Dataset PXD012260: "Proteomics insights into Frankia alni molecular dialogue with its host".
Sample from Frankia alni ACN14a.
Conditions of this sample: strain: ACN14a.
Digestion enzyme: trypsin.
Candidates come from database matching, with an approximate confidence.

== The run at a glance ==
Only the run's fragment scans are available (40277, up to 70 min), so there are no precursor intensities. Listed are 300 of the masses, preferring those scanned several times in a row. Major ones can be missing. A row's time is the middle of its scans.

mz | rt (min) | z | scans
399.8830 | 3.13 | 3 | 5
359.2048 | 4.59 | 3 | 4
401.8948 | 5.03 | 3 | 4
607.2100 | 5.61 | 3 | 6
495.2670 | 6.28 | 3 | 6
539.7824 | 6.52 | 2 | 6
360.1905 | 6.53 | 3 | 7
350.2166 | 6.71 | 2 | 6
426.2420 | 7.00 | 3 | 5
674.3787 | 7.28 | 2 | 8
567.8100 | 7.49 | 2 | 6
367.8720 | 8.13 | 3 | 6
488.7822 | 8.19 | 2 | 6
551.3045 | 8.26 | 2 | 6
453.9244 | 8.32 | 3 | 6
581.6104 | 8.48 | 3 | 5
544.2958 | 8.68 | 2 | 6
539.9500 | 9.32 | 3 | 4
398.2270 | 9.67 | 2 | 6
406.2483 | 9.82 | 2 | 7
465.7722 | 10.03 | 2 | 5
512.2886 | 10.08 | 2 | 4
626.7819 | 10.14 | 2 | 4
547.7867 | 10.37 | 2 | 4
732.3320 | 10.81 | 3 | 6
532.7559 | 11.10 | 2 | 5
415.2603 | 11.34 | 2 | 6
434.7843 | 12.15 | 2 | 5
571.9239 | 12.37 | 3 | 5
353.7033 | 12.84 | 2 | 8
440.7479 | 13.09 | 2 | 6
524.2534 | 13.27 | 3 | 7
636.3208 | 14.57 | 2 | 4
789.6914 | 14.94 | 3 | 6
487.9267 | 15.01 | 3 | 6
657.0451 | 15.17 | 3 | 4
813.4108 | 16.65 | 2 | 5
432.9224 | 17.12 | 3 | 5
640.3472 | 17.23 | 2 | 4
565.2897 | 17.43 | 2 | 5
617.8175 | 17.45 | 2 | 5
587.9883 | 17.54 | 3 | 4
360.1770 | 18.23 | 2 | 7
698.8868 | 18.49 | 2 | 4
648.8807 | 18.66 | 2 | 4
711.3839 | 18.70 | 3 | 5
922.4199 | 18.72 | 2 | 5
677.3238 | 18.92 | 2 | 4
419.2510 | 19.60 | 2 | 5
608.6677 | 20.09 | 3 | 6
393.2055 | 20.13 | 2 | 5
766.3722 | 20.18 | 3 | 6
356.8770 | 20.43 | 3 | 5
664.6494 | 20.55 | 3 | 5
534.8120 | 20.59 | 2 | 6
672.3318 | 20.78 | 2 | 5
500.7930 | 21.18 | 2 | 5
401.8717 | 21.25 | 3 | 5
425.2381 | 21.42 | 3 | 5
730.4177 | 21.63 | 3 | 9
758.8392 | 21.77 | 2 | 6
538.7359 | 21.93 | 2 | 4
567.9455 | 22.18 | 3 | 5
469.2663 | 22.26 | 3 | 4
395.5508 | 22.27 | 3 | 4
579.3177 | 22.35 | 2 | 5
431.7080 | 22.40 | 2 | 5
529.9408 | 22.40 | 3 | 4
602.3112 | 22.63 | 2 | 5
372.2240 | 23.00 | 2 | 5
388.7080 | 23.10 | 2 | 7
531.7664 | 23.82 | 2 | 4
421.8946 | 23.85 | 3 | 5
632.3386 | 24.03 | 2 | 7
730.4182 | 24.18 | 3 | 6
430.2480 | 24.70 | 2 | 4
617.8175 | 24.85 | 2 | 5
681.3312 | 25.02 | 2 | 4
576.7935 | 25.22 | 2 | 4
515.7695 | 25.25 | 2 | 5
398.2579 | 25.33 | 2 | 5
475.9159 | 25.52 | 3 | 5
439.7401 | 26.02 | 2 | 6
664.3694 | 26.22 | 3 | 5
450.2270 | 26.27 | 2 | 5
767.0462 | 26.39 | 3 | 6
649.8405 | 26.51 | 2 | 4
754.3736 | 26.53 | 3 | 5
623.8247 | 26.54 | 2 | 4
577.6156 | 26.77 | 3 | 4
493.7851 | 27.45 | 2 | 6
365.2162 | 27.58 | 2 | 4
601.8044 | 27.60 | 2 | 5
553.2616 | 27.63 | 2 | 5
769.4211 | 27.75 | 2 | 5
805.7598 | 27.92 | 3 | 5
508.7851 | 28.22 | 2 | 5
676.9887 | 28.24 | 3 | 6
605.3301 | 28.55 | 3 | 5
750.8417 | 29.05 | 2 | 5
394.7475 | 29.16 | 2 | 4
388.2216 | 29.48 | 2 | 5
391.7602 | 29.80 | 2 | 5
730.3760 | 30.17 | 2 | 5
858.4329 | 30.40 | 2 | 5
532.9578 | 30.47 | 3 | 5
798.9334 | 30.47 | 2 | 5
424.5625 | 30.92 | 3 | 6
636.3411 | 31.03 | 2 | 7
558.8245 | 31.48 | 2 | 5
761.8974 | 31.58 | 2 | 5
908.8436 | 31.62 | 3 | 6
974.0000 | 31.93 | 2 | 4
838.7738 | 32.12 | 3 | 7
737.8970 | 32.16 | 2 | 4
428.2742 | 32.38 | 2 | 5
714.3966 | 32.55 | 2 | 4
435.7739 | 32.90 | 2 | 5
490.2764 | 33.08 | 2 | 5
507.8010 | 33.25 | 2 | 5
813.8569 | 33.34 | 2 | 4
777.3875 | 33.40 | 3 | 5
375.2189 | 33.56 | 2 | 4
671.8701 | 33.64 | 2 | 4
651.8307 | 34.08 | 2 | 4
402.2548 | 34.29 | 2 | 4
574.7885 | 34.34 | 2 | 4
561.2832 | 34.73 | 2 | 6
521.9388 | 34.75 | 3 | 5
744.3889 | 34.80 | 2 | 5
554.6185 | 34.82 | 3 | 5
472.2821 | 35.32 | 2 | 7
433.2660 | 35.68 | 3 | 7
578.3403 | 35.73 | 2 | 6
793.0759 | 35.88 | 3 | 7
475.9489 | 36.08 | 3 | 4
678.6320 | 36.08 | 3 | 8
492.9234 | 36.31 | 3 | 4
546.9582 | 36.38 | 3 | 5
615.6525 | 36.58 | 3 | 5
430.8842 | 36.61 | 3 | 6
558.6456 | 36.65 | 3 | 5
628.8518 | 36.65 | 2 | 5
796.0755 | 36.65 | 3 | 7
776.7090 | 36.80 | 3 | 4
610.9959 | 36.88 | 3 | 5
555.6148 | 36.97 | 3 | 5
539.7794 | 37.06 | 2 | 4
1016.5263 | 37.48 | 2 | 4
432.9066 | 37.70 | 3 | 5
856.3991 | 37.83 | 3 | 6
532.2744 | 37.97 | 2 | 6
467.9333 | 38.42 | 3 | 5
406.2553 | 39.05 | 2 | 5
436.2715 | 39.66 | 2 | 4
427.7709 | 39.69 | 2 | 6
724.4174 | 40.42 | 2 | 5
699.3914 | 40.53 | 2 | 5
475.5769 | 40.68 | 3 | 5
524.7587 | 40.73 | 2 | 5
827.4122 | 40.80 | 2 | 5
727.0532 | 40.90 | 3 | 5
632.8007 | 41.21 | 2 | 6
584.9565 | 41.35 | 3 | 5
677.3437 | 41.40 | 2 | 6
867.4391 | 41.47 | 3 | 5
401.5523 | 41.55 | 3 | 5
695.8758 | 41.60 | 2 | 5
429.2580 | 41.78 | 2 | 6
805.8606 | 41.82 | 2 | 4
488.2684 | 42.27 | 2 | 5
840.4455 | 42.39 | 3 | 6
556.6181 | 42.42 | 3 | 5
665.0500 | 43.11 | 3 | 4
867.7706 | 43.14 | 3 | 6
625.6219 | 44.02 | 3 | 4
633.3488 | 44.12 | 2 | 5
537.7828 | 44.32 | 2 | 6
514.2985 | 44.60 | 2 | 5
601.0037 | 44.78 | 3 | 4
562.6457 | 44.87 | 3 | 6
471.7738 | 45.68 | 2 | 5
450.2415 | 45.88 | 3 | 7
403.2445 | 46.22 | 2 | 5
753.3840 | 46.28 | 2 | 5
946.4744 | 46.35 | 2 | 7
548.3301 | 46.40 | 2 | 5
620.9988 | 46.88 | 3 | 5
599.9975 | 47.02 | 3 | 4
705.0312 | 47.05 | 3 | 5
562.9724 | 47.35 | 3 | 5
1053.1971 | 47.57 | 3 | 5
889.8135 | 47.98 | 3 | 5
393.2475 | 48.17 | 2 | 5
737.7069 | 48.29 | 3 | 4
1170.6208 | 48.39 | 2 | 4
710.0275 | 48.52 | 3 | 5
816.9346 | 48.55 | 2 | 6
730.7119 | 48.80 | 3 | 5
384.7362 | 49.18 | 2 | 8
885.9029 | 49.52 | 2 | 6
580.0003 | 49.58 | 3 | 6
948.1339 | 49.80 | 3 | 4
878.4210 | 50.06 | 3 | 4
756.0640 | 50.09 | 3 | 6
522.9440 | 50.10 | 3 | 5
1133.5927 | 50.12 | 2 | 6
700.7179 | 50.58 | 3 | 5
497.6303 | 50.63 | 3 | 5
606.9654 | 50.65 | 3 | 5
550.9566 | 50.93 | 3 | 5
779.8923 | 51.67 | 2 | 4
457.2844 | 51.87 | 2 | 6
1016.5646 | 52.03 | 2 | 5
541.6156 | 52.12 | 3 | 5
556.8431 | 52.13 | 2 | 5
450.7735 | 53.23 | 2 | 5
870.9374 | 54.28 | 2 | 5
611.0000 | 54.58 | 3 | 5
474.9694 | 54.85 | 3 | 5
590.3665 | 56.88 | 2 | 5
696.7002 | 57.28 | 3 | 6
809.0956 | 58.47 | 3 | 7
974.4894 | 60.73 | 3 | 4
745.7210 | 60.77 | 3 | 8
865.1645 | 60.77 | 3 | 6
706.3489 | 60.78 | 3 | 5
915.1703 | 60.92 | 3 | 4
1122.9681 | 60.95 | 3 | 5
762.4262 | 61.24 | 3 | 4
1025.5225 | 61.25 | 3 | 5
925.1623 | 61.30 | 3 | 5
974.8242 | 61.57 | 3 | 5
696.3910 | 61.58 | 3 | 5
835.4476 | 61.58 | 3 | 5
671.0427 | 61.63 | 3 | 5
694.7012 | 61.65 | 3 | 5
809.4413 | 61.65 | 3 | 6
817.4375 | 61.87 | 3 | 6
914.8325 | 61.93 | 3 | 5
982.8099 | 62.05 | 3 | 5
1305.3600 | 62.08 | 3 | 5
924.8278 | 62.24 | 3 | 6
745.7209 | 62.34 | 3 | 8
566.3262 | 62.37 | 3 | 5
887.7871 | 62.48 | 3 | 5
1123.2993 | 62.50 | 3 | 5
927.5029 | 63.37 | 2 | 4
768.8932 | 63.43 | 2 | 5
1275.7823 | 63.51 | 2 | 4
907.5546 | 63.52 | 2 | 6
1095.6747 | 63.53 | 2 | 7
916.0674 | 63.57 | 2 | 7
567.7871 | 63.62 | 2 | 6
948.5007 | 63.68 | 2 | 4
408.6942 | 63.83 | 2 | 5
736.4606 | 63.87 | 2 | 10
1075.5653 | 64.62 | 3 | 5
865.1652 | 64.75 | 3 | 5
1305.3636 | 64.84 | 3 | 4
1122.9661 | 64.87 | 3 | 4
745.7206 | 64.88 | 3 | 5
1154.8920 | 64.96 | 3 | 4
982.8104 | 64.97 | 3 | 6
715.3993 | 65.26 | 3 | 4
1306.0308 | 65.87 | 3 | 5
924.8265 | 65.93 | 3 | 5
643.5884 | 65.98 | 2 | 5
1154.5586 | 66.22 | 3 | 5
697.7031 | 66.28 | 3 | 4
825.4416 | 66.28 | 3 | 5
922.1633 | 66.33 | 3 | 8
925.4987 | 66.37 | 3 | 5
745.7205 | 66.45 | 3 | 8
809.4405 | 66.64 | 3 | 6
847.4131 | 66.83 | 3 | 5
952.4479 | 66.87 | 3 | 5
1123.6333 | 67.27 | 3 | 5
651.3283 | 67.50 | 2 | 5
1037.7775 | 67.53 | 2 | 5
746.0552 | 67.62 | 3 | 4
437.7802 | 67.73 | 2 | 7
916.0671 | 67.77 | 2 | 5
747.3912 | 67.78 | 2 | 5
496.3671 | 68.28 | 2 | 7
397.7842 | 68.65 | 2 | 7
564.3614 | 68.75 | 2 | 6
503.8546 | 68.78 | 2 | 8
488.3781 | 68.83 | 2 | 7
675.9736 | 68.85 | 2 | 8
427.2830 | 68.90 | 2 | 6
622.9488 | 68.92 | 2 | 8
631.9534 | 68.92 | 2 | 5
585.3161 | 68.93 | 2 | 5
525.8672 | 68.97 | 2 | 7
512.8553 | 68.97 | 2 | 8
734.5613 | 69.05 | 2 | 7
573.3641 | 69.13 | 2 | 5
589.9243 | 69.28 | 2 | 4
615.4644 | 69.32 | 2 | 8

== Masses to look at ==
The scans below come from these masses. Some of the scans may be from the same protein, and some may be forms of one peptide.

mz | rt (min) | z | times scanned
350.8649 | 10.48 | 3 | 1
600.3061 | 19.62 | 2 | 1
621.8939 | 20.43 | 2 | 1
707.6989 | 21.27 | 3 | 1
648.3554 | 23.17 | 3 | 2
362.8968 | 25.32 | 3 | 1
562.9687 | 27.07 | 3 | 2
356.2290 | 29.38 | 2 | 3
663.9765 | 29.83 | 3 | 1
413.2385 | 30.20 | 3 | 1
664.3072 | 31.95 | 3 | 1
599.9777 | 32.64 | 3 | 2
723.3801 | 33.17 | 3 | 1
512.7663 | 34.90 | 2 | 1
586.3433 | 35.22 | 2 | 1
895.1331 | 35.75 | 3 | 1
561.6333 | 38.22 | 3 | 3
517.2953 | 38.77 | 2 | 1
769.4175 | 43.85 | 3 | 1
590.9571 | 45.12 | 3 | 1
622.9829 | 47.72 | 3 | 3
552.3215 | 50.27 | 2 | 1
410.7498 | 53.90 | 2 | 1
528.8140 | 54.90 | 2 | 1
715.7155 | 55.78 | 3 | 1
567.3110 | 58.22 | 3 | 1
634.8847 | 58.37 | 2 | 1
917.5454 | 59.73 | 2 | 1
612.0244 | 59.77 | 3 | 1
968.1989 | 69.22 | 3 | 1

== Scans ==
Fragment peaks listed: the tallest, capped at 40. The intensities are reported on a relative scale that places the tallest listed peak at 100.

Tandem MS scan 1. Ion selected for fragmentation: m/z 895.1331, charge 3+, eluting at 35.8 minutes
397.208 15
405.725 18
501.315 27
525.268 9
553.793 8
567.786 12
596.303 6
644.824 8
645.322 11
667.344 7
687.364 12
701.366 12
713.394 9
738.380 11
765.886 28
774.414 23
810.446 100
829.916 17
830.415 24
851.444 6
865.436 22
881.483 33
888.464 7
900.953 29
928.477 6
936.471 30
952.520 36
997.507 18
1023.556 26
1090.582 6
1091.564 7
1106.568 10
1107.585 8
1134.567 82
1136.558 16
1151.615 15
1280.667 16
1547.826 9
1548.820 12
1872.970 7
Identified fragments:
mz,ion
810.446,y8
1134.567,b10
952.520,y10
881.483,y9
936.471,b18(2+)
900.953,b17(2+)
765.886,b14(2+)
501.315,y5
1023.556,y11
830.415,b15(2+) 13C
774.414,y16(2+)
865.436,b16(2+)
405.725,y8(2+)
997.507,b9
829.916,b15(2+)
1280.667,y13
397.208,int. PGLE
1151.615,y12
1548.820,y16 13C
567.786,b10(2+)
701.366,b13(2+)
738.380,b6-17
645.322,b12(2+) 13C
1106.568,a10
1547.826,y16
713.394,y7
525.268,int. PGLEQ
644.824,b12(2+)
888.464,precursor-18(3+)
851.444,b7-18
596.303,int. PGLEQA
Call: EIDRLQNAGHPGLEQAAAPPDAAAIR via the M+2 peak [90%]
Source protein: ATP/GTP-binding protein (FRAAL2322, Q0RNB8)

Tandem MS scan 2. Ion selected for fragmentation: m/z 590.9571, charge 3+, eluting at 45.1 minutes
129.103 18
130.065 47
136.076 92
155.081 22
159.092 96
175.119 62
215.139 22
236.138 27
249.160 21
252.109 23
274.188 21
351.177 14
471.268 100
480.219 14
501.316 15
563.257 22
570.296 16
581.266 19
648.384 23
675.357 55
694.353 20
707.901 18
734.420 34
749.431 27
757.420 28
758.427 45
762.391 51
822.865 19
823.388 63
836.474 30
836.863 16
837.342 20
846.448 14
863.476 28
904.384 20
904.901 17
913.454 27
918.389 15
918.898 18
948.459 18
Identified fragments:
mz,ion
471.268,y5
159.092,W immonium
823.388,b7
175.119,y1
675.357,y7
762.391,y8
236.138,y5(2+)
252.109,b2
563.257,b5-18
215.139,int. TI
694.353,b6
581.266,b5
948.459,y9
351.177,b3
480.219,b4
Call: HNVETIEWSGFPAAGR [99%]
Source protein: ATP/GTP-binding protein (FRAAL2322, Q0RNB8)

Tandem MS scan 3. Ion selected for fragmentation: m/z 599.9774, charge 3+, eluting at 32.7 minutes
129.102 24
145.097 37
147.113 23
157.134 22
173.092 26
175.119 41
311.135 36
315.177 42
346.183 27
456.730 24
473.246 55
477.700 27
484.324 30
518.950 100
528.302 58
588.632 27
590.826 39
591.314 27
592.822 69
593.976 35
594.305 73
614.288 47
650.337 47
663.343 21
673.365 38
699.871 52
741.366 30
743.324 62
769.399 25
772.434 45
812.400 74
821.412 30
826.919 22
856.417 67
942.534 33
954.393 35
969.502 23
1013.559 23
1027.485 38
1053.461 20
Identified fragments:
mz,ion
518.950,y13(3+)
812.400,b15(2+)
594.305,precursor-17(3+)
592.822,y10(2+)
856.417,b8
743.324,b7
528.302,y9(2+)
473.246,y4
699.871,y12(2+)
614.288,b6
650.337,y11(2+)
315.177,y5(2+)
175.119,y1
593.976,precursor-18(3+)
741.366,y6-17
769.399,y13-17(2+)
969.502,b9
826.919,y14-17(2+)
663.343,b12(2+)
Call: GADRVDELLAERPNSR [99%]
Source protein: Glycosyltransferase 2-like domain-containing protein (FRAAL6262, Q0RCE0)

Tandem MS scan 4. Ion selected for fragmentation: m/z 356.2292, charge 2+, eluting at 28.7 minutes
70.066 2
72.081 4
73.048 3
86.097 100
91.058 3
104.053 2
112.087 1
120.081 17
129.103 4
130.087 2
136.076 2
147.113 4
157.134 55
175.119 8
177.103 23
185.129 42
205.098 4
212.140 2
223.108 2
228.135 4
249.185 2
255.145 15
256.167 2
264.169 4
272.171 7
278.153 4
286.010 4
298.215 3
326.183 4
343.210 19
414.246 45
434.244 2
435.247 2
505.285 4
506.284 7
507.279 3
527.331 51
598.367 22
Identified fragments:
mz,ion
86.097,L/I immonium
157.134,a2
527.331,y5
414.246,y4
185.129,b2
598.367,y6
343.210,y3
255.145,y2-17
175.119,y1
272.171,y2
264.169,y5(2+)
326.183,y3-17
298.215,b3
70.066,P immonium
256.167,int. ALA
112.087,R-17 immonium
Call: LALAAPR [35%]; or IALAAPR [30%]; or LAIAAPR [30%]
Source protein: ATP/GTP-binding protein (FRAAL2322, Q0RNB8)

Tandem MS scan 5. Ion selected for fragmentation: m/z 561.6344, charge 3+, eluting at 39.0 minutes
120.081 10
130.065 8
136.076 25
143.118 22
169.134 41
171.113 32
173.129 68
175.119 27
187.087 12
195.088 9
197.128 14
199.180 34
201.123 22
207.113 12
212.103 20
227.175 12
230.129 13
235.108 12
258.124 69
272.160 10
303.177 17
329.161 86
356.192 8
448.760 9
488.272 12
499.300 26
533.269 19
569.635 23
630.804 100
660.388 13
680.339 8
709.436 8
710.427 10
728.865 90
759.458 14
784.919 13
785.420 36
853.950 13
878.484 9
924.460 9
Identified fragments:
mz,ion
630.804,y10(2+)
728.865,y12(2+)
199.180,a2
175.119,y1
533.269,y4
303.177,y2
227.175,b2
680.339,y11(2+)
Call: ILPVPMRVEDTEQR [99%]
Source protein: ATP/GTP-binding protein (FRAAL2322, Q0RNB8)

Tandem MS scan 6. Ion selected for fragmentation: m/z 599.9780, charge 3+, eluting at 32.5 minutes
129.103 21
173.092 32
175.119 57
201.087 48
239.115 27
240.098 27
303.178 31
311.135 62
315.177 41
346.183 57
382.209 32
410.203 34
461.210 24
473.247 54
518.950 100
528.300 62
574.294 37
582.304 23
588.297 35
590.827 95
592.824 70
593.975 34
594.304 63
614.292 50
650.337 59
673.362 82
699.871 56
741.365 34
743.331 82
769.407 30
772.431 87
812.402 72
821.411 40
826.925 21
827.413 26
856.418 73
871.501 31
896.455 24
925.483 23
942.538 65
Same precursor as scan 3 and at about the same time. The peaks in common include scan 3's y1, y4, y5(2+), y9(2+), y10(2+), y11(2+), y12(2+) and y13(3+).
Identified fragments:
mz,ion
518.950,y13(3+)
743.331,b7
856.418,b8
812.402,b15(2+)
592.824,y10(2+)
594.304,precursor-17(3+)
528.300,y9(2+)
650.337,y11(2+)
175.119,y1
699.871,y12(2+)
473.247,y4
614.292,b6
201.087,int. AE
315.177,y5(2+)
593.975,precursor-18(3+)
741.365,y6-17
173.092,int. AE-28
769.407,y13-17(2+)
925.483,y8-17
826.925,y14-17(2+)
Call: GADRVDELLAERPNSR [99%]
Source protein: Glycosyltransferase 2-like domain-containing protein (FRAAL6262, Q0RCE0)

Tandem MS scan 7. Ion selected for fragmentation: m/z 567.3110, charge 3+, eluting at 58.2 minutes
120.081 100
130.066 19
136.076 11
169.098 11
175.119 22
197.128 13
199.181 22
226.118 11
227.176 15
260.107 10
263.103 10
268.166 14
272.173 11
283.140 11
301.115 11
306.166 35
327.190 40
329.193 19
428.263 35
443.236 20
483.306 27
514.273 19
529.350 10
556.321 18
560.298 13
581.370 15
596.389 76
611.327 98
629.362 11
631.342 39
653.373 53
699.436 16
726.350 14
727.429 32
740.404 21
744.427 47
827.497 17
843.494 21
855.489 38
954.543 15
Identified fragments:
mz,ion
120.081,F immonium
611.327,b5-18
653.373,y6
327.190,y6(2+)
428.263,y4
175.119,y1
199.181,a2
740.404,y7
556.321,y5
227.176,b2
197.128,int. VP
226.118,int. PQ
272.173,y2
283.140,int. PQG
Call: LLELC[+57.0215]AFLSPQGVPR [95%]
Source protein: ATP/GTP-binding protein (FRAAL2322, Q0RNB8)
Likely also present: RGLVGLMQVLANDLAK, 3+, precursor 566.66. Ions: b5 483.306, b6 596.389, y6 631.342, b7 727.429, y7 744.427, y8 843.494, b8 855.489

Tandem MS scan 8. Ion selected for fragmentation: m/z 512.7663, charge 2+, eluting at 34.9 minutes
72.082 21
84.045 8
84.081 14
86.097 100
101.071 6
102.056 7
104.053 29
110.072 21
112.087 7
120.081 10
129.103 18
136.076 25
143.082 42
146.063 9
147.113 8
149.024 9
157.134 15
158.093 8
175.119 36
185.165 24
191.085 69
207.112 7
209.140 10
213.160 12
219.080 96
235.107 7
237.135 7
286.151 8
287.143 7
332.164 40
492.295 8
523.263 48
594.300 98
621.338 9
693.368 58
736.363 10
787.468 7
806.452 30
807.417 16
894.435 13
Identified fragments:
mz,ion
86.097,L/I immonium
594.300,y6
219.080,b2
191.085,a2
693.368,y7
523.263,y5
332.164,b3
175.119,y1
806.452,y8
104.053,M immonium
136.076,Y immonium
185.165,int. LV-28
72.082,V immonium
213.160,int. LV
286.151,y3-17
158.093,y1-17
235.107,int. YA
112.087,R-17 immonium
207.112,int. YA-28
Call: SMLVAGYAGR [99%]
Source protein: Glycosyltransferase 2-like domain-containing protein (FRAAL6262, Q0RCE0)

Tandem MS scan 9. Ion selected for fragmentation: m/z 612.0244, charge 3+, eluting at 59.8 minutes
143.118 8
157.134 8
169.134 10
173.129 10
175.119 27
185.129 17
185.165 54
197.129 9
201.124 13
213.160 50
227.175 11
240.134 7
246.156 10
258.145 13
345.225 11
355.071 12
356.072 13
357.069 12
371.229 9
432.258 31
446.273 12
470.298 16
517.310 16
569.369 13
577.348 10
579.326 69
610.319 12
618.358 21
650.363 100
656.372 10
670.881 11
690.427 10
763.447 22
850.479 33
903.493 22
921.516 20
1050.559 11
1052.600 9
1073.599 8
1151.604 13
Identified fragments:
mz,ion
175.119,y1
903.493,y9
618.358,y6
185.129,b2
517.310,y5
446.273,y4
670.881,y14(2+)
246.156,y2
157.134,a2
1073.599,y11
Call: LALPVPGIGLGDLTAVTAR [90%]
Source protein: ATP/GTP-binding protein (FRAAL2322, Q0RNB8)

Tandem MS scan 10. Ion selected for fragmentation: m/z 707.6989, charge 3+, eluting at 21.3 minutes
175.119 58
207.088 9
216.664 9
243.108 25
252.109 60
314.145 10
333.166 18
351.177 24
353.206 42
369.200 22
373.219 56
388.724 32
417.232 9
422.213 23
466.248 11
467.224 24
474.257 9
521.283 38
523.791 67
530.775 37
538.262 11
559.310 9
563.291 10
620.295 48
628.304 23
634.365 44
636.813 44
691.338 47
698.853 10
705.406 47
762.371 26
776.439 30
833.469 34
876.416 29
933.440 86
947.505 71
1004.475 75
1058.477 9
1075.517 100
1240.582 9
Identified fragments:
mz,ion
1075.517,y12
933.440,y10
1004.475,y11
947.505,b10
523.791,b11(2+)
252.109,b2
175.119,y1
620.295,y6
691.338,y7
705.406,b7
634.365,b6
353.206,b7(2+)
521.283,b5
833.469,b9
388.724,b8(2+)
776.439,b8
876.416,y9
762.371,y8
243.108,int. AGN
467.224,y10(2+)
351.177,b3
422.213,b4
369.200,y3
333.166,b3-18
538.262,y12(2+)
314.145,int. AAGN
417.232,b9(2+)
1058.477,y12-17
559.310,b12(2+)
474.257,b10(2+)
Call: HNVAVLAAGNVAAGNAAGGHGHR [99%]
Source protein: ATP/GTP-binding protein (FRAAL2322, Q0RNB8)

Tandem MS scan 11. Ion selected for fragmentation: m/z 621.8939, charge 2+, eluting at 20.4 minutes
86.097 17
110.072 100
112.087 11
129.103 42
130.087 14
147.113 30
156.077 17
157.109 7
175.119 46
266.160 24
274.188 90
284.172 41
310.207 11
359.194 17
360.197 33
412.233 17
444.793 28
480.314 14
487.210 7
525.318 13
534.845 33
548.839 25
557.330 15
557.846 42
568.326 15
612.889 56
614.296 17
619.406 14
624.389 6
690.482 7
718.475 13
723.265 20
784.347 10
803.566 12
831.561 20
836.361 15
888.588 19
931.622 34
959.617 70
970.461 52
Identified fragments:
mz,ion
110.072,H immonium
959.617,b9
612.889,precursor-18(2+)
129.103,y1-18
284.172,y2
931.622,a9
147.113,y1
444.793,b8(2+)
548.839,b10(2+)
266.160,y2-18
831.561,b7
888.588,b8
86.097,L/I immonium
412.233,y4
480.314,b9(2+)
130.087,y1-17
619.406,b5
718.475,b6
525.318,y5
803.566,a7
310.207,b5(2+)
112.087,R-17 immonium
690.482,a6
624.389,y6
Call: RVLLHVLGAHK [99%]
Source protein: Glycosyltransferase 2-like domain-containing protein (FRAAL6262, Q0RCE0)

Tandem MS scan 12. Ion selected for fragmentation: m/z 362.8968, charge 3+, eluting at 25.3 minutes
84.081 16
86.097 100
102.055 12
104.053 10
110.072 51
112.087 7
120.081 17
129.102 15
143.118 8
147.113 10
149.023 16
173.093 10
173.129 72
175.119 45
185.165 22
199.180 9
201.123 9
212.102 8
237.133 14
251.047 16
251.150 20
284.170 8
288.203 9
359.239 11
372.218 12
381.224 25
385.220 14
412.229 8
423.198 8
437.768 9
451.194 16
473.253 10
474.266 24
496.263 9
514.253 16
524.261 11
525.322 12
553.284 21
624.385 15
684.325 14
Relative to scan 11, the neutral mass is about 156.10 Da lighter. Recurring here: that scan's y1, y2, y4, y5 and y6.
Identified fragments:
mz,ion
86.097,L/I immonium
110.072,H immonium
381.224,y7(2+)
185.165,a2
84.081,K-17 immonium
129.102,y1-18
624.385,y6
525.322,y5
147.113,y1
437.768,y8(2+)
284.170,y2
412.229,y4
Call: VLLHVLGAHK [99%]
Source protein: Glycosyltransferase 2-like domain-containing protein (FRAAL6262, Q0RCE0)

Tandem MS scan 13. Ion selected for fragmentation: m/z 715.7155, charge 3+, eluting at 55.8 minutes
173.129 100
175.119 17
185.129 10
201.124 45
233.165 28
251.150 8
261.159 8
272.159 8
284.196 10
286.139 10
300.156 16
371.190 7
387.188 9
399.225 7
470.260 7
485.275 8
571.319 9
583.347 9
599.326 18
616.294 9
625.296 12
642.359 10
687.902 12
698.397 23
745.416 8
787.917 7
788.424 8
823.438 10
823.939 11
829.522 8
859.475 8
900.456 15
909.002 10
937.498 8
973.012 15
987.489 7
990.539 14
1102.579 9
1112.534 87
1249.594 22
Identified fragments:
mz,ion
173.129,a2
1112.534,y10
201.124,b2
698.397,y6
1249.594,y11
599.326,y5
175.119,y1
300.156,int. LAD
973.012,y18(2+)
900.456,y8
625.296,y11(2+)
823.939,y15(2+) 13C
185.129,int. LA
284.196,int. LAV
823.438,y15(2+)
387.188,b4
616.294,y11-18(2+)
788.424,y14(2+) 13C
251.150,int. LH
272.159,b3
937.498,y17(2+)
787.917,y14(2+)
399.225,int. DLAV
Call: SLADLAVLLHPDSDVPQAQR [99%]
Source protein: ATP/GTP-binding protein (FRAAL2322, Q0RNB8)

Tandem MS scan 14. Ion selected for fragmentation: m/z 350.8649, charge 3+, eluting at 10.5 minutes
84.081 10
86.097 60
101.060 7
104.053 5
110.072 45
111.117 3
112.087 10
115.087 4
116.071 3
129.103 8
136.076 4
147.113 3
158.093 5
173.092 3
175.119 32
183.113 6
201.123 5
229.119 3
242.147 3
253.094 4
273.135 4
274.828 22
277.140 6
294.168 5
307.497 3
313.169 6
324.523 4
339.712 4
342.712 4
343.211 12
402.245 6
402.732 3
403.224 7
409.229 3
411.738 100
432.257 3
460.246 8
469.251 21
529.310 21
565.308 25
Identified fragments:
mz,ion
411.738,y7(2+)
86.097,L/I immonium
110.072,H immonium
175.119,y1
274.828,y7(3+)
469.251,y8(2+)
529.310,y5
343.211,y6(2+)
112.087,R-17 immonium
460.246,y8-18(2+)
403.224,y7-17(2+)
313.169,y8(3+)
294.168,int. HR
201.123,a2
158.093,y1-17
253.094,int. DH
229.119,b2
432.257,y4
402.732,y7-18(2+)
Call: LDHRPSGLR [99%]
Source protein: ATP/GTP-binding protein (FRAAL2322, Q0RNB8)

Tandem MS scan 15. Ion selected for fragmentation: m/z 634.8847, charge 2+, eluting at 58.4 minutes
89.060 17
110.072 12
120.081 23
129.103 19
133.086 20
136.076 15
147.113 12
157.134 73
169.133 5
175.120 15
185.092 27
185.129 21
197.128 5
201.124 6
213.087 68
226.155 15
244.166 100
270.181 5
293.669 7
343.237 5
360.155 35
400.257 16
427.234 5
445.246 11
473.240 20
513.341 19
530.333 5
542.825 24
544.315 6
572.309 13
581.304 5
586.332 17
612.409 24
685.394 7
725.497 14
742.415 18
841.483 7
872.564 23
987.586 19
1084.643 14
Identified fragments:
mz,ion
244.166,y2
157.134,a2
213.087,int. PD
360.155,int. PDF
185.092,int. PD-28
542.825,y10(2+)
612.409,y6
872.564,y8
120.081,F immonium
185.129,b2
473.240,int. LPDF
513.341,y5
987.586,y9
129.103,y1-18
400.257,y4
226.155,y2-18
1084.643,y10
725.497,y7
572.309,int. PDFLV
147.113,y1
685.394,int. PDFLVL
343.237,y3
197.128,int. VP
270.181,int. VLG
169.133,int. VP-28
Call: ALPDFLVLGVPK [99%]
Source protein: Sulfotransferase (FRAAL3803, Q0RJ67)

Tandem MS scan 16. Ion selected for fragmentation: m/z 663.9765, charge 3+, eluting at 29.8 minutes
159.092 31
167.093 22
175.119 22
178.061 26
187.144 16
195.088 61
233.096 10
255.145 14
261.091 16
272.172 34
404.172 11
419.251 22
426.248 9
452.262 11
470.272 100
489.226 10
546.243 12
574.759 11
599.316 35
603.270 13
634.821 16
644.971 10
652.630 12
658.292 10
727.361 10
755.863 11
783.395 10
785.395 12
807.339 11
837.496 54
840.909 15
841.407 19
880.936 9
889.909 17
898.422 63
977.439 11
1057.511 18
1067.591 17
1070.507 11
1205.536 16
Identified fragments:
mz,ion
470.272,y4
898.422,y16(2+)
195.088,b2
599.316,y5
272.172,y2
159.092,W immonium
175.119,y1
167.093,a2
841.407,y15(2+) 13C
889.909,y16-17(2+)
1205.536,b12
840.909,y15(2+)
255.145,y2-17
603.270,b12(2+)
785.395,y6
546.243,b10(2+)
574.759,b11(2+)
404.172,b7(2+)
977.439,b9
1070.507,y10
807.339,b7
452.262,y4-18
783.395,y14(2+)
489.226,b9(2+)
644.971,y17(3+)
Call: GHDDRPELGNGGWEPTPR [99%]
Source protein: Glycosyltransferase 2-like domain-containing protein (FRAAL6262, Q0RCE0)

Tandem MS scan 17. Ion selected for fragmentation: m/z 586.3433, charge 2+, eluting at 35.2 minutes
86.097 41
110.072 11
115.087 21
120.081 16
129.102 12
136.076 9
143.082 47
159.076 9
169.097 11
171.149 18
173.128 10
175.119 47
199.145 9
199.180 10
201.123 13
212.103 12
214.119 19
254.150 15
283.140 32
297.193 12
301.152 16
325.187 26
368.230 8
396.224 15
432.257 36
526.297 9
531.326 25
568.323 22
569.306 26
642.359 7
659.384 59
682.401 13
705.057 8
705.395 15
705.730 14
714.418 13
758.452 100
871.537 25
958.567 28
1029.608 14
Identified fragments:
mz,ion
758.452,y7
659.384,y6
175.119,y1
143.082,b2
86.097,L/I immonium
432.257,y4
283.140,b4-18
958.567,y9
531.326,y5
871.537,y8
115.087,a2
214.119,b3
301.152,b4
396.224,b5-18
1029.608,y10
201.123,int. SI
173.128,int. SI-28
159.076,int. AS
642.359,y6-17
Call: AAASIVQVGVTR [99%]
Source protein: ATP/GTP-binding protein (FRAAL2322, Q0RNB8)

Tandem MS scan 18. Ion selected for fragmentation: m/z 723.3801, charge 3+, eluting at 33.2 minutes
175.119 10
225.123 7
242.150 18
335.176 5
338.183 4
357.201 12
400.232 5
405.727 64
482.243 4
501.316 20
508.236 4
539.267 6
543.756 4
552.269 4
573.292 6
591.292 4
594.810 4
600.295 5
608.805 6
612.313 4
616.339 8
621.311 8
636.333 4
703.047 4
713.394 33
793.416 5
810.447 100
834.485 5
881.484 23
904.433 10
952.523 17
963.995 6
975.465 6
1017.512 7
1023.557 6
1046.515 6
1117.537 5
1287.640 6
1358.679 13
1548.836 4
Identified fragments:
mz,ion
810.447,y8
405.727,y8(2+)
713.394,y7
881.484,y9
501.316,y5
242.150,b2
952.523,y10
1358.679,b14
357.201,y7(2+)
175.119,y1
616.339,y6
621.311,b6
225.123,b2-17
1017.512,b10
608.805,b12(2+)
1023.557,y11
573.292,b11(2+)
1287.640,b13
963.995,y20(2+)
793.416,y8-17
600.295,b12-17(2+)
338.183,b3-18
Call: LQNAGHPGLEQAAAPPDAAAIR [99%]
Source protein: ATP/GTP-binding protein (FRAAL2322, Q0RNB8)

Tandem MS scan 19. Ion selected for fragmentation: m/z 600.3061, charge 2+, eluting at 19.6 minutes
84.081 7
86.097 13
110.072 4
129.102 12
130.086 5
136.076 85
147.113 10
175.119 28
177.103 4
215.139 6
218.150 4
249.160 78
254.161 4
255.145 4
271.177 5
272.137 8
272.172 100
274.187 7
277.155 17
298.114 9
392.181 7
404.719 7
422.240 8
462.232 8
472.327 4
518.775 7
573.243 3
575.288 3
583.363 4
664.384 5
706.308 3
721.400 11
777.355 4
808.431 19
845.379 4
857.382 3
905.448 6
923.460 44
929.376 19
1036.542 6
Identified fragments:
mz,ion
136.076,Y immonium
249.160,a2
923.460,y10
808.431,y9
277.155,b2
86.097,L/I immonium
129.102,y1-18
721.400,y8
147.113,y1
422.240,y4
462.232,y10(2+)
404.719,y9(2+)
392.181,b3
84.081,K-17 immonium
518.775,y11(2+)
905.448,y10-18
1036.542,y11
664.384,y7
130.086,y1-17
218.150,y2
Call: YLDSGGGKGFAK [99%]
Source protein: Glycosyltransferase 2-like domain-containing protein (FRAAL6262, Q0RCE0)

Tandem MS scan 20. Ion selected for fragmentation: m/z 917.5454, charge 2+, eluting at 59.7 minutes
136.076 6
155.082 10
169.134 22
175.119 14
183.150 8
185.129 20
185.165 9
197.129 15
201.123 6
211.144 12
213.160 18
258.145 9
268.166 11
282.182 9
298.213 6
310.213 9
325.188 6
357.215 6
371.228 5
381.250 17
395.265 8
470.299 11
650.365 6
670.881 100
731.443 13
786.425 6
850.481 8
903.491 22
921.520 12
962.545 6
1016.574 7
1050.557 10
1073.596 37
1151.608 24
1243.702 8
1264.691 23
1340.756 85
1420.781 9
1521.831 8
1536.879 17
Same neutral mass as scan 9, at another charge and at about the same time. The peaks in common include scan 9's b2, y1, y9, y11 and y14(2+).
Identified fragments:
mz,ion
670.881,y14(2+)
1340.756,y14
1073.596,y11
903.491,y9
169.134,int. PV-28
185.129,b2
381.250,int. ALPV
1536.879,y16
197.129,int. PV
175.119,y1
731.443,y7
211.144,int. LP
268.166,int. PGI
155.082,int. PG
310.213,int. LPV
282.182,int. ALP
395.265,b4
1243.702,y13
183.150,int. LP-28
1016.574,y10
298.213,b3
201.123,int. VT
325.188,int. PGIG
Call: LALPVPGIGLGDLTAVTAR [99%]
Source protein: ATP/GTP-binding protein (FRAAL2322, Q0RNB8)

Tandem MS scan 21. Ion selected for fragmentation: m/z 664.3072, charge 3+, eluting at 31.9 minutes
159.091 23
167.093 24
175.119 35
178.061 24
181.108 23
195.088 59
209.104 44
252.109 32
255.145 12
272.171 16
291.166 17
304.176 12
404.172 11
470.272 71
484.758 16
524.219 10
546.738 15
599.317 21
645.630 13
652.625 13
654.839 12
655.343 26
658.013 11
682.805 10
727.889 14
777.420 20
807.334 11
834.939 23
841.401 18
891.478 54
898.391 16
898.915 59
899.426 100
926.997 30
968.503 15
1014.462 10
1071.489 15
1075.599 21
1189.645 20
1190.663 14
Against scan 16, the neutral mass is about 0.99 Da heavier. The peaks in common include that scan's b2, b7, b7(2+), y1, y2, y4 and y5. Moved by the same mass, divided by the ion's charge: scan 16's b10(2+) to 546.738, y10 to 1071.489, y15(2+) to 841.401, y16(2+) to 898.915.
Identified fragments:
mz,ion
899.426,y8
470.272,y4
898.915,y16(2+)
195.088,b2
175.119,y1
167.093,a2
159.091,W immonium
599.317,y5
841.401,y15(2+)
272.171,y2
546.738,b10(2+)
1071.489,y10
255.145,y2-17
404.172,b7(2+)
807.334,b7
1014.462,y9
524.219,int. HDDR
Call: GHDDRPELGN[+0.9840]GGWEPTPR [99%]
Source protein: Glycosyltransferase 2-like domain-containing protein (FRAAL6262, Q0RCE0)

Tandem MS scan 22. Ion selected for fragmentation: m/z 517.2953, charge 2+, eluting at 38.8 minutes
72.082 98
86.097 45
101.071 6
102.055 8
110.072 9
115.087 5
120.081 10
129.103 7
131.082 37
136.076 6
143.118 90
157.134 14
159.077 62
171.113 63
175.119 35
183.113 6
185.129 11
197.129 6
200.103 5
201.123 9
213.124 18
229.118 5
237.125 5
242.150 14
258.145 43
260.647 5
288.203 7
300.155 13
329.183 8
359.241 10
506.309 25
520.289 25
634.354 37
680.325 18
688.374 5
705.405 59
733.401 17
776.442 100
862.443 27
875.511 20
Identified fragments:
mz,ion
776.442,y7
72.082,V immonium
159.077,b2
705.405,y6
86.097,L/I immonium
258.145,b3
131.082,a2
175.119,y1
506.309,y4
875.511,y8
242.150,int. AVA
157.134,int. AL-28
185.129,int. AL
120.081,F immonium
359.241,y3
329.183,b4
288.203,y2
101.071,Q immonium
200.103,int. AQ
688.374,y6-17
Call: SAVAAQFALR [99%]
Source protein: ATP/GTP-binding protein (FRAAL2322, Q0RNB8)
Likely also present: AVEVNPFTR, 2+, precursor 516.78. Ions: b2 171.113, b3 300.155, y4 520.289, y6 733.401, y7 862.443

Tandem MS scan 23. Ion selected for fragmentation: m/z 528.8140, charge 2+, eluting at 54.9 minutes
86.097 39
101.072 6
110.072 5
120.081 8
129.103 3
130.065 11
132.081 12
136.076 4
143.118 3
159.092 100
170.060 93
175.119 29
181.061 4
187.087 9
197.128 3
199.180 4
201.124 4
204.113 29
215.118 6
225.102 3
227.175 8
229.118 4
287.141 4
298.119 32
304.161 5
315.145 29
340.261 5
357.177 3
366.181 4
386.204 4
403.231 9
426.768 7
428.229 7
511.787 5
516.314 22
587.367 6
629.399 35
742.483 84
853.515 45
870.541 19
Identified fragments:
mz,ion
159.092,W immonium
742.483,y6
853.515,y7-17
86.097,L/I immonium
629.399,y5
298.119,b2-17
315.145,b2
175.119,y1
516.314,y4
870.541,y7
403.231,y3
227.175,int. LL
426.768,y7-18(2+)
428.229,b3
101.072,Q immonium
304.161,y2
340.261,int. LLL
201.124,int. VE-28
229.118,int. VE
386.204,y3-17
199.180,int. LL-28
Call: WQLLLVER [99%]
Source protein: ATP/GTP-binding protein (FRAAL2322, Q0RNB8)

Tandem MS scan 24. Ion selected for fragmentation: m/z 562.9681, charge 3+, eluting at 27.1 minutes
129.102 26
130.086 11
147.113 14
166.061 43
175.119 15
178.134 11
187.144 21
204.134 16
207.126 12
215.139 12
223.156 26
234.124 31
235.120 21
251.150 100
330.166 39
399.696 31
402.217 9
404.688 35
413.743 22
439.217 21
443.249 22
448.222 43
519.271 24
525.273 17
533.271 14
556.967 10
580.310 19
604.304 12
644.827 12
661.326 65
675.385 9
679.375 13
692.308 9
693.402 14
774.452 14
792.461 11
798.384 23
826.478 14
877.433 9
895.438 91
Identified fragments:
mz,ion
251.150,b2
895.438,y11
661.326,y9
448.222,y11(2+)
330.166,int. TDL
399.696,y10(2+)
223.156,a2
129.102,y1-18
798.384,y10
443.249,int. TDLL
439.217,y11-18(2+)
235.120,int. PH
580.310,b5
525.273,y17(3+)
204.134,y2
533.271,y7
147.113,y1
774.452,b7-18
604.304,y8
130.086,y1-17
792.461,b7
556.967,precursor-18(3+)
675.385,b6-18
877.433,y11-18
Call: LHTDLLVPHGAGGSGAGK [99%]
Source protein: Glycosyltransferase 2-like domain-containing protein (FRAAL6262, Q0RCE0)

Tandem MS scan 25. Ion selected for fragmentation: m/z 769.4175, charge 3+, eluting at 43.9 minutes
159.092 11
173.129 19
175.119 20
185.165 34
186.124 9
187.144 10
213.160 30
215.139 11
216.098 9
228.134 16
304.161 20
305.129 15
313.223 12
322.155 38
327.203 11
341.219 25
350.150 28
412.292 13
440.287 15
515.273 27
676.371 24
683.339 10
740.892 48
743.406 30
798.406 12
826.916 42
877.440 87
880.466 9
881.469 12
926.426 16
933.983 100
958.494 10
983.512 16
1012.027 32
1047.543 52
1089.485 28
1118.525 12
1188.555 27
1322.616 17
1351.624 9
Identified fragments:
mz,ion
933.983,y17(2+)
877.440,y16(2+)
1047.543,y20(2+)
740.892,y13(2+)
826.916,y15(2+)
185.165,a2
1012.027,y19(2+)
213.160,b2
341.219,b4
676.371,y12(2+)
175.119,y1
304.161,y2
228.134,int. AGV
983.512,y18(2+)
440.287,b5
412.292,a5
313.223,a4
798.406,y14(2+)
215.139,int. IT
187.144,int. IT-28
683.339,y6-17
Call: VLAGVITGDEPLSTRPVPAEER [99%]
Source protein: ATP/GTP-binding protein (FRAAL2322, Q0RNB8)

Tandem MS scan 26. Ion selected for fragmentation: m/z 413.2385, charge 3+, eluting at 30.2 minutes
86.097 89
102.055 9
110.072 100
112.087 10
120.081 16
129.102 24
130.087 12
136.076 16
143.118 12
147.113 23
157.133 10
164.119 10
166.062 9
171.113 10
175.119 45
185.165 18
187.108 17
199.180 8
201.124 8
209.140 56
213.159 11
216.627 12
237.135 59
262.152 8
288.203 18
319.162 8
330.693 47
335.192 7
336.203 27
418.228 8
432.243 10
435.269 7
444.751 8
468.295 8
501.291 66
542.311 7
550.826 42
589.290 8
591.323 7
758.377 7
Identified fragments:
mz,ion
110.072,H immonium
86.097,L/I immonium
501.291,y8(2+)
237.135,b2
209.140,a2
330.693,y5(2+)
175.119,y1
550.826,y9(2+)
185.165,int. VL-28
213.159,int. VL
112.087,R-17 immonium
444.751,y7(2+)
758.377,y6-17
Call: HVLLDTLRDR [99%]
Source protein: ATP/GTP-binding protein (FRAAL2322, Q0RNB8)

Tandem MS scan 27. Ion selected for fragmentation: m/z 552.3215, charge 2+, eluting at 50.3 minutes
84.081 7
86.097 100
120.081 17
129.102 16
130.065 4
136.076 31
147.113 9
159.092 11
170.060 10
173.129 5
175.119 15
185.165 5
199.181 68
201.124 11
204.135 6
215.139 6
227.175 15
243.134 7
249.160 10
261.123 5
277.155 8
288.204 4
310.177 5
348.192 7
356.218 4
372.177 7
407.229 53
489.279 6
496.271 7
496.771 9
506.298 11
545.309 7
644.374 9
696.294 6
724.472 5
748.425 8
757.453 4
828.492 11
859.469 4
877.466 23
Identified fragments:
mz,ion
86.097,L/I immonium
199.181,a2
407.229,y3
136.076,Y immonium
877.466,y7
129.102,y1-18
227.175,b2
506.298,y4
147.113,y1
748.425,y6
84.081,K-17 immonium
372.177,int. ELE
243.134,int. IE
215.139,int. IE-28
261.123,int. PY
310.177,y2
356.218,b3
Call: LIELEVPYK [99%]
Source protein: ATP/GTP-binding protein (FRAAL2322, Q0RNB8)

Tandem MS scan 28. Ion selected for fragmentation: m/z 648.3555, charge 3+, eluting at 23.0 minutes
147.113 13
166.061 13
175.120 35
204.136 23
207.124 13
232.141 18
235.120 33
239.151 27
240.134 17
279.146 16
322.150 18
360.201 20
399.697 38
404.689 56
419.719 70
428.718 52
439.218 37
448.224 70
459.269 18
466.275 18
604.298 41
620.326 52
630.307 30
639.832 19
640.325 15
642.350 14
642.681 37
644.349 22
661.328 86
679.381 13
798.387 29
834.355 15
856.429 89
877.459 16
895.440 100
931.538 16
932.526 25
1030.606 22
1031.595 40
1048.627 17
Compared with scan 24, the neutral mass is about 256.16 Da heavier. The peaks in common include that scan's y1, y2, y9, y10, y10(2+), y11 and y11(2+). Moved by the same mass: that scan's b7 to 1048.627 (b9 here).
Identified fragments:
mz,ion
895.440,y11
661.328,y9
448.224,y11(2+)
1031.595,b9-17
399.697,y10(2+)
439.218,y11-18(2+)
642.681,precursor-17(3+)
235.120,int. PH
798.387,y10
239.151,b2-18
932.526,b8-17
204.136,y2
1030.606,b9-18
466.275,b8-18(2+)
240.134,b2-17
1048.627,b9
931.538,b8-18
642.350,precursor-18(3+)
147.113,y1
207.124,int. PH-28
Call: QKLHTDLLVPHGAGGSGAGK [90%]
Source protein: Glycosyltransferase 2-like domain-containing protein (FRAAL6262, Q0RCE0)

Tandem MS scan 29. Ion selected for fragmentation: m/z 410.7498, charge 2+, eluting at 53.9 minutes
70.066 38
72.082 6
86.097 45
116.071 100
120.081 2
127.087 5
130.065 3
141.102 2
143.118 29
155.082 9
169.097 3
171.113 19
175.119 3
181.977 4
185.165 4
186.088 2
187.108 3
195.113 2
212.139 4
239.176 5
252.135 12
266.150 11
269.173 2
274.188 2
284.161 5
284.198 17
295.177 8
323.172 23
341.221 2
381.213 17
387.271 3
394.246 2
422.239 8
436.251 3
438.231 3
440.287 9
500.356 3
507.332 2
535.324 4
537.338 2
Identified fragments:
mz,ion
116.071,y1
86.097,L/I immonium
70.066,P immonium
143.118,a2
323.172,int. GPPA
171.113,b2
381.213,y4
284.198,b3
252.135,int. GPP
266.150,y3-18
440.287,b5
155.082,int. GP
72.082,V immonium
284.161,y3
127.087,int. GP-28
169.097,y2-18
438.231,y5
187.108,y2
195.113,int. PP
537.338,b6
Call: GLLVGPPAP [99%]
Source protein: Glycosyltransferase 2-like domain-containing protein (FRAAL6262, Q0RCE0)

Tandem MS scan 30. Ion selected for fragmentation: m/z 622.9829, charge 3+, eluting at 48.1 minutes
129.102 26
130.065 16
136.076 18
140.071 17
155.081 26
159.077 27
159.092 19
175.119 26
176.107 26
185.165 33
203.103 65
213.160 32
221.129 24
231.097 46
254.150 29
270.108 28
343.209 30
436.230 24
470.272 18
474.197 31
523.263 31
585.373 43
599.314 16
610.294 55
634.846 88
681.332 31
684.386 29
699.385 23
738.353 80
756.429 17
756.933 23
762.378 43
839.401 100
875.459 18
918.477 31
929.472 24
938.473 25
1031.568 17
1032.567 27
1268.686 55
Identified fragments: none made
Call: not identified

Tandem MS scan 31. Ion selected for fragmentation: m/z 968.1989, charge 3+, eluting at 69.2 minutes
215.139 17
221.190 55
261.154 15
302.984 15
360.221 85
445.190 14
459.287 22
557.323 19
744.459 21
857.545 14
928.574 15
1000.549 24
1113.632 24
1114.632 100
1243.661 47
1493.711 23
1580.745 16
Identified fragments: none made
Call: unidentified

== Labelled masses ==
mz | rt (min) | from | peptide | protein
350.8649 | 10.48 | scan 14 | LDHRPSGLR | ATP/GTP-binding protein (Q0RNB8)
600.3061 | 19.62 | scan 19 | YLDSGGGKGFAK | Glycosyltransferase 2-like domain-containing protein (Q0RCE0)
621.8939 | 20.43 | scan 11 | RVLLHVLGAHK | Glycosyltransferase 2-like domain-containing protein (Q0RCE0)
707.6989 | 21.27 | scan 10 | HNVAVLAAGNVAAGNAAGGHGHR | ATP/GTP-binding protein (Q0RNB8)
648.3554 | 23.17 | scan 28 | QKLHTDLLVPHGAGGSGAGK | Glycosyltransferase 2-like domain-containing protein (Q0RCE0)
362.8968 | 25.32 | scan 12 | VLLHVLGAHK | Glycosyltransferase 2-like domain-containing protein (Q0RCE0)
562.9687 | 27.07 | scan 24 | LHTDLLVPHGAGGSGAGK | Glycosyltransferase 2-like domain-containing protein (Q0RCE0)
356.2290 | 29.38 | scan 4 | LALAAPR (I or L uncertain) | ATP/GTP-binding protein (Q0RNB8)
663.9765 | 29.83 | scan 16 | GHDDRPELGNGGWEPTPR | Glycosyltransferase 2-like domain-containing protein (Q0RCE0)
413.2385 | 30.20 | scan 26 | HVLLDTLRDR | ATP/GTP-binding protein (Q0RNB8)
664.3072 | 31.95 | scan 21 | GHDDRPELGN[+0.9840]GGWEPTPR | Glycosyltransferase 2-like domain-containing protein (Q0RCE0)
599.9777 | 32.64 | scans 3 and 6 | GADRVDELLAERPNSR | Glycosyltransferase 2-like domain-containing protein (Q0RCE0)
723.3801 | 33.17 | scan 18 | LQNAGHPGLEQAAAPPDAAAIR | ATP/GTP-binding protein (Q0RNB8)
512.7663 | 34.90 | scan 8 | SMLVAGYAGR | Glycosyltransferase 2-like domain-containing protein (Q0RCE0)
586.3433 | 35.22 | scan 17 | AAASIVQVGVTR | ATP/GTP-binding protein (Q0RNB8)
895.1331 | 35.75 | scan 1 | EIDRLQNAGHPGLEQAAAPPDAAAIR via the M+2 peak | ATP/GTP-binding protein (Q0RNB8)
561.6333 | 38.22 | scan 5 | ILPVPMRVEDTEQR | ATP/GTP-binding protein (Q0RNB8)
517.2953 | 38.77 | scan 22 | SAVAAQFALR | ATP/GTP-binding protein (Q0RNB8)
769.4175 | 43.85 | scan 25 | VLAGVITGDEPLSTRPVPAEER | ATP/GTP-binding protein (Q0RNB8)
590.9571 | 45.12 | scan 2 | HNVETIEWSGFPAAGR | ATP/GTP-binding protein (Q0RNB8)
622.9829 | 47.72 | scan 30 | unknown | -
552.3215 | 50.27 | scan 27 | LIELEVPYK | ATP/GTP-binding protein (Q0RNB8)
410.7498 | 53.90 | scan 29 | GLLVGPPAP | Glycosyltransferase 2-like domain-containing protein (Q0RCE0)
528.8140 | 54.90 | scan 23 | WQLLLVER | ATP/GTP-binding protein (Q0RNB8)
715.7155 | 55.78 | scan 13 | SLADLAVLLHPDSDVPQAQR | ATP/GTP-binding protein (Q0RNB8)
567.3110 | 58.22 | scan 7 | LLELC[+57.0215]AFLSPQGVPR | ATP/GTP-binding protein (Q0RNB8)
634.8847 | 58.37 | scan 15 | ALPDFLVLGVPK | Sulfotransferase (Q0RJ67)
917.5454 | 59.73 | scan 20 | LALPVPGIGLGDLTAVTAR | ATP/GTP-binding protein (Q0RNB8)
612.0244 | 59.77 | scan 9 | LALPVPGIGLGDLTAVTAR | ATP/GTP-binding protein (Q0RNB8)
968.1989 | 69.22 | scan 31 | unknown | -

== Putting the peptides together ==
- Scans 1, 2, 4, 5, 7, 9, 10, 13, 14, 17, 18, 20, 22, 23, 25, 26 and 27: 16 peptides of ATP/GTP-binding protein (FRAAL2322, Q0RNB8). These scans cover residues 112-137, 148-163, 266-279, 311-319, 347-368, 464-475, 504-522, 545-554, 576-585, 607-626, 724-732, 790-804, 860-867, 887-893 and 1306-1328 of its 1337 residues.
- Scans 3, 6, 8, 11, 12, 16, 19, 21, 24, 28 and 29: 9 peptides of Glycosyltransferase 2-like domain-containing protein (FRAAL6262, Q0RCE0). These scans cover residues 47-74, 124-152, 216-235, 264-273 and 295-303 of its 303 residues.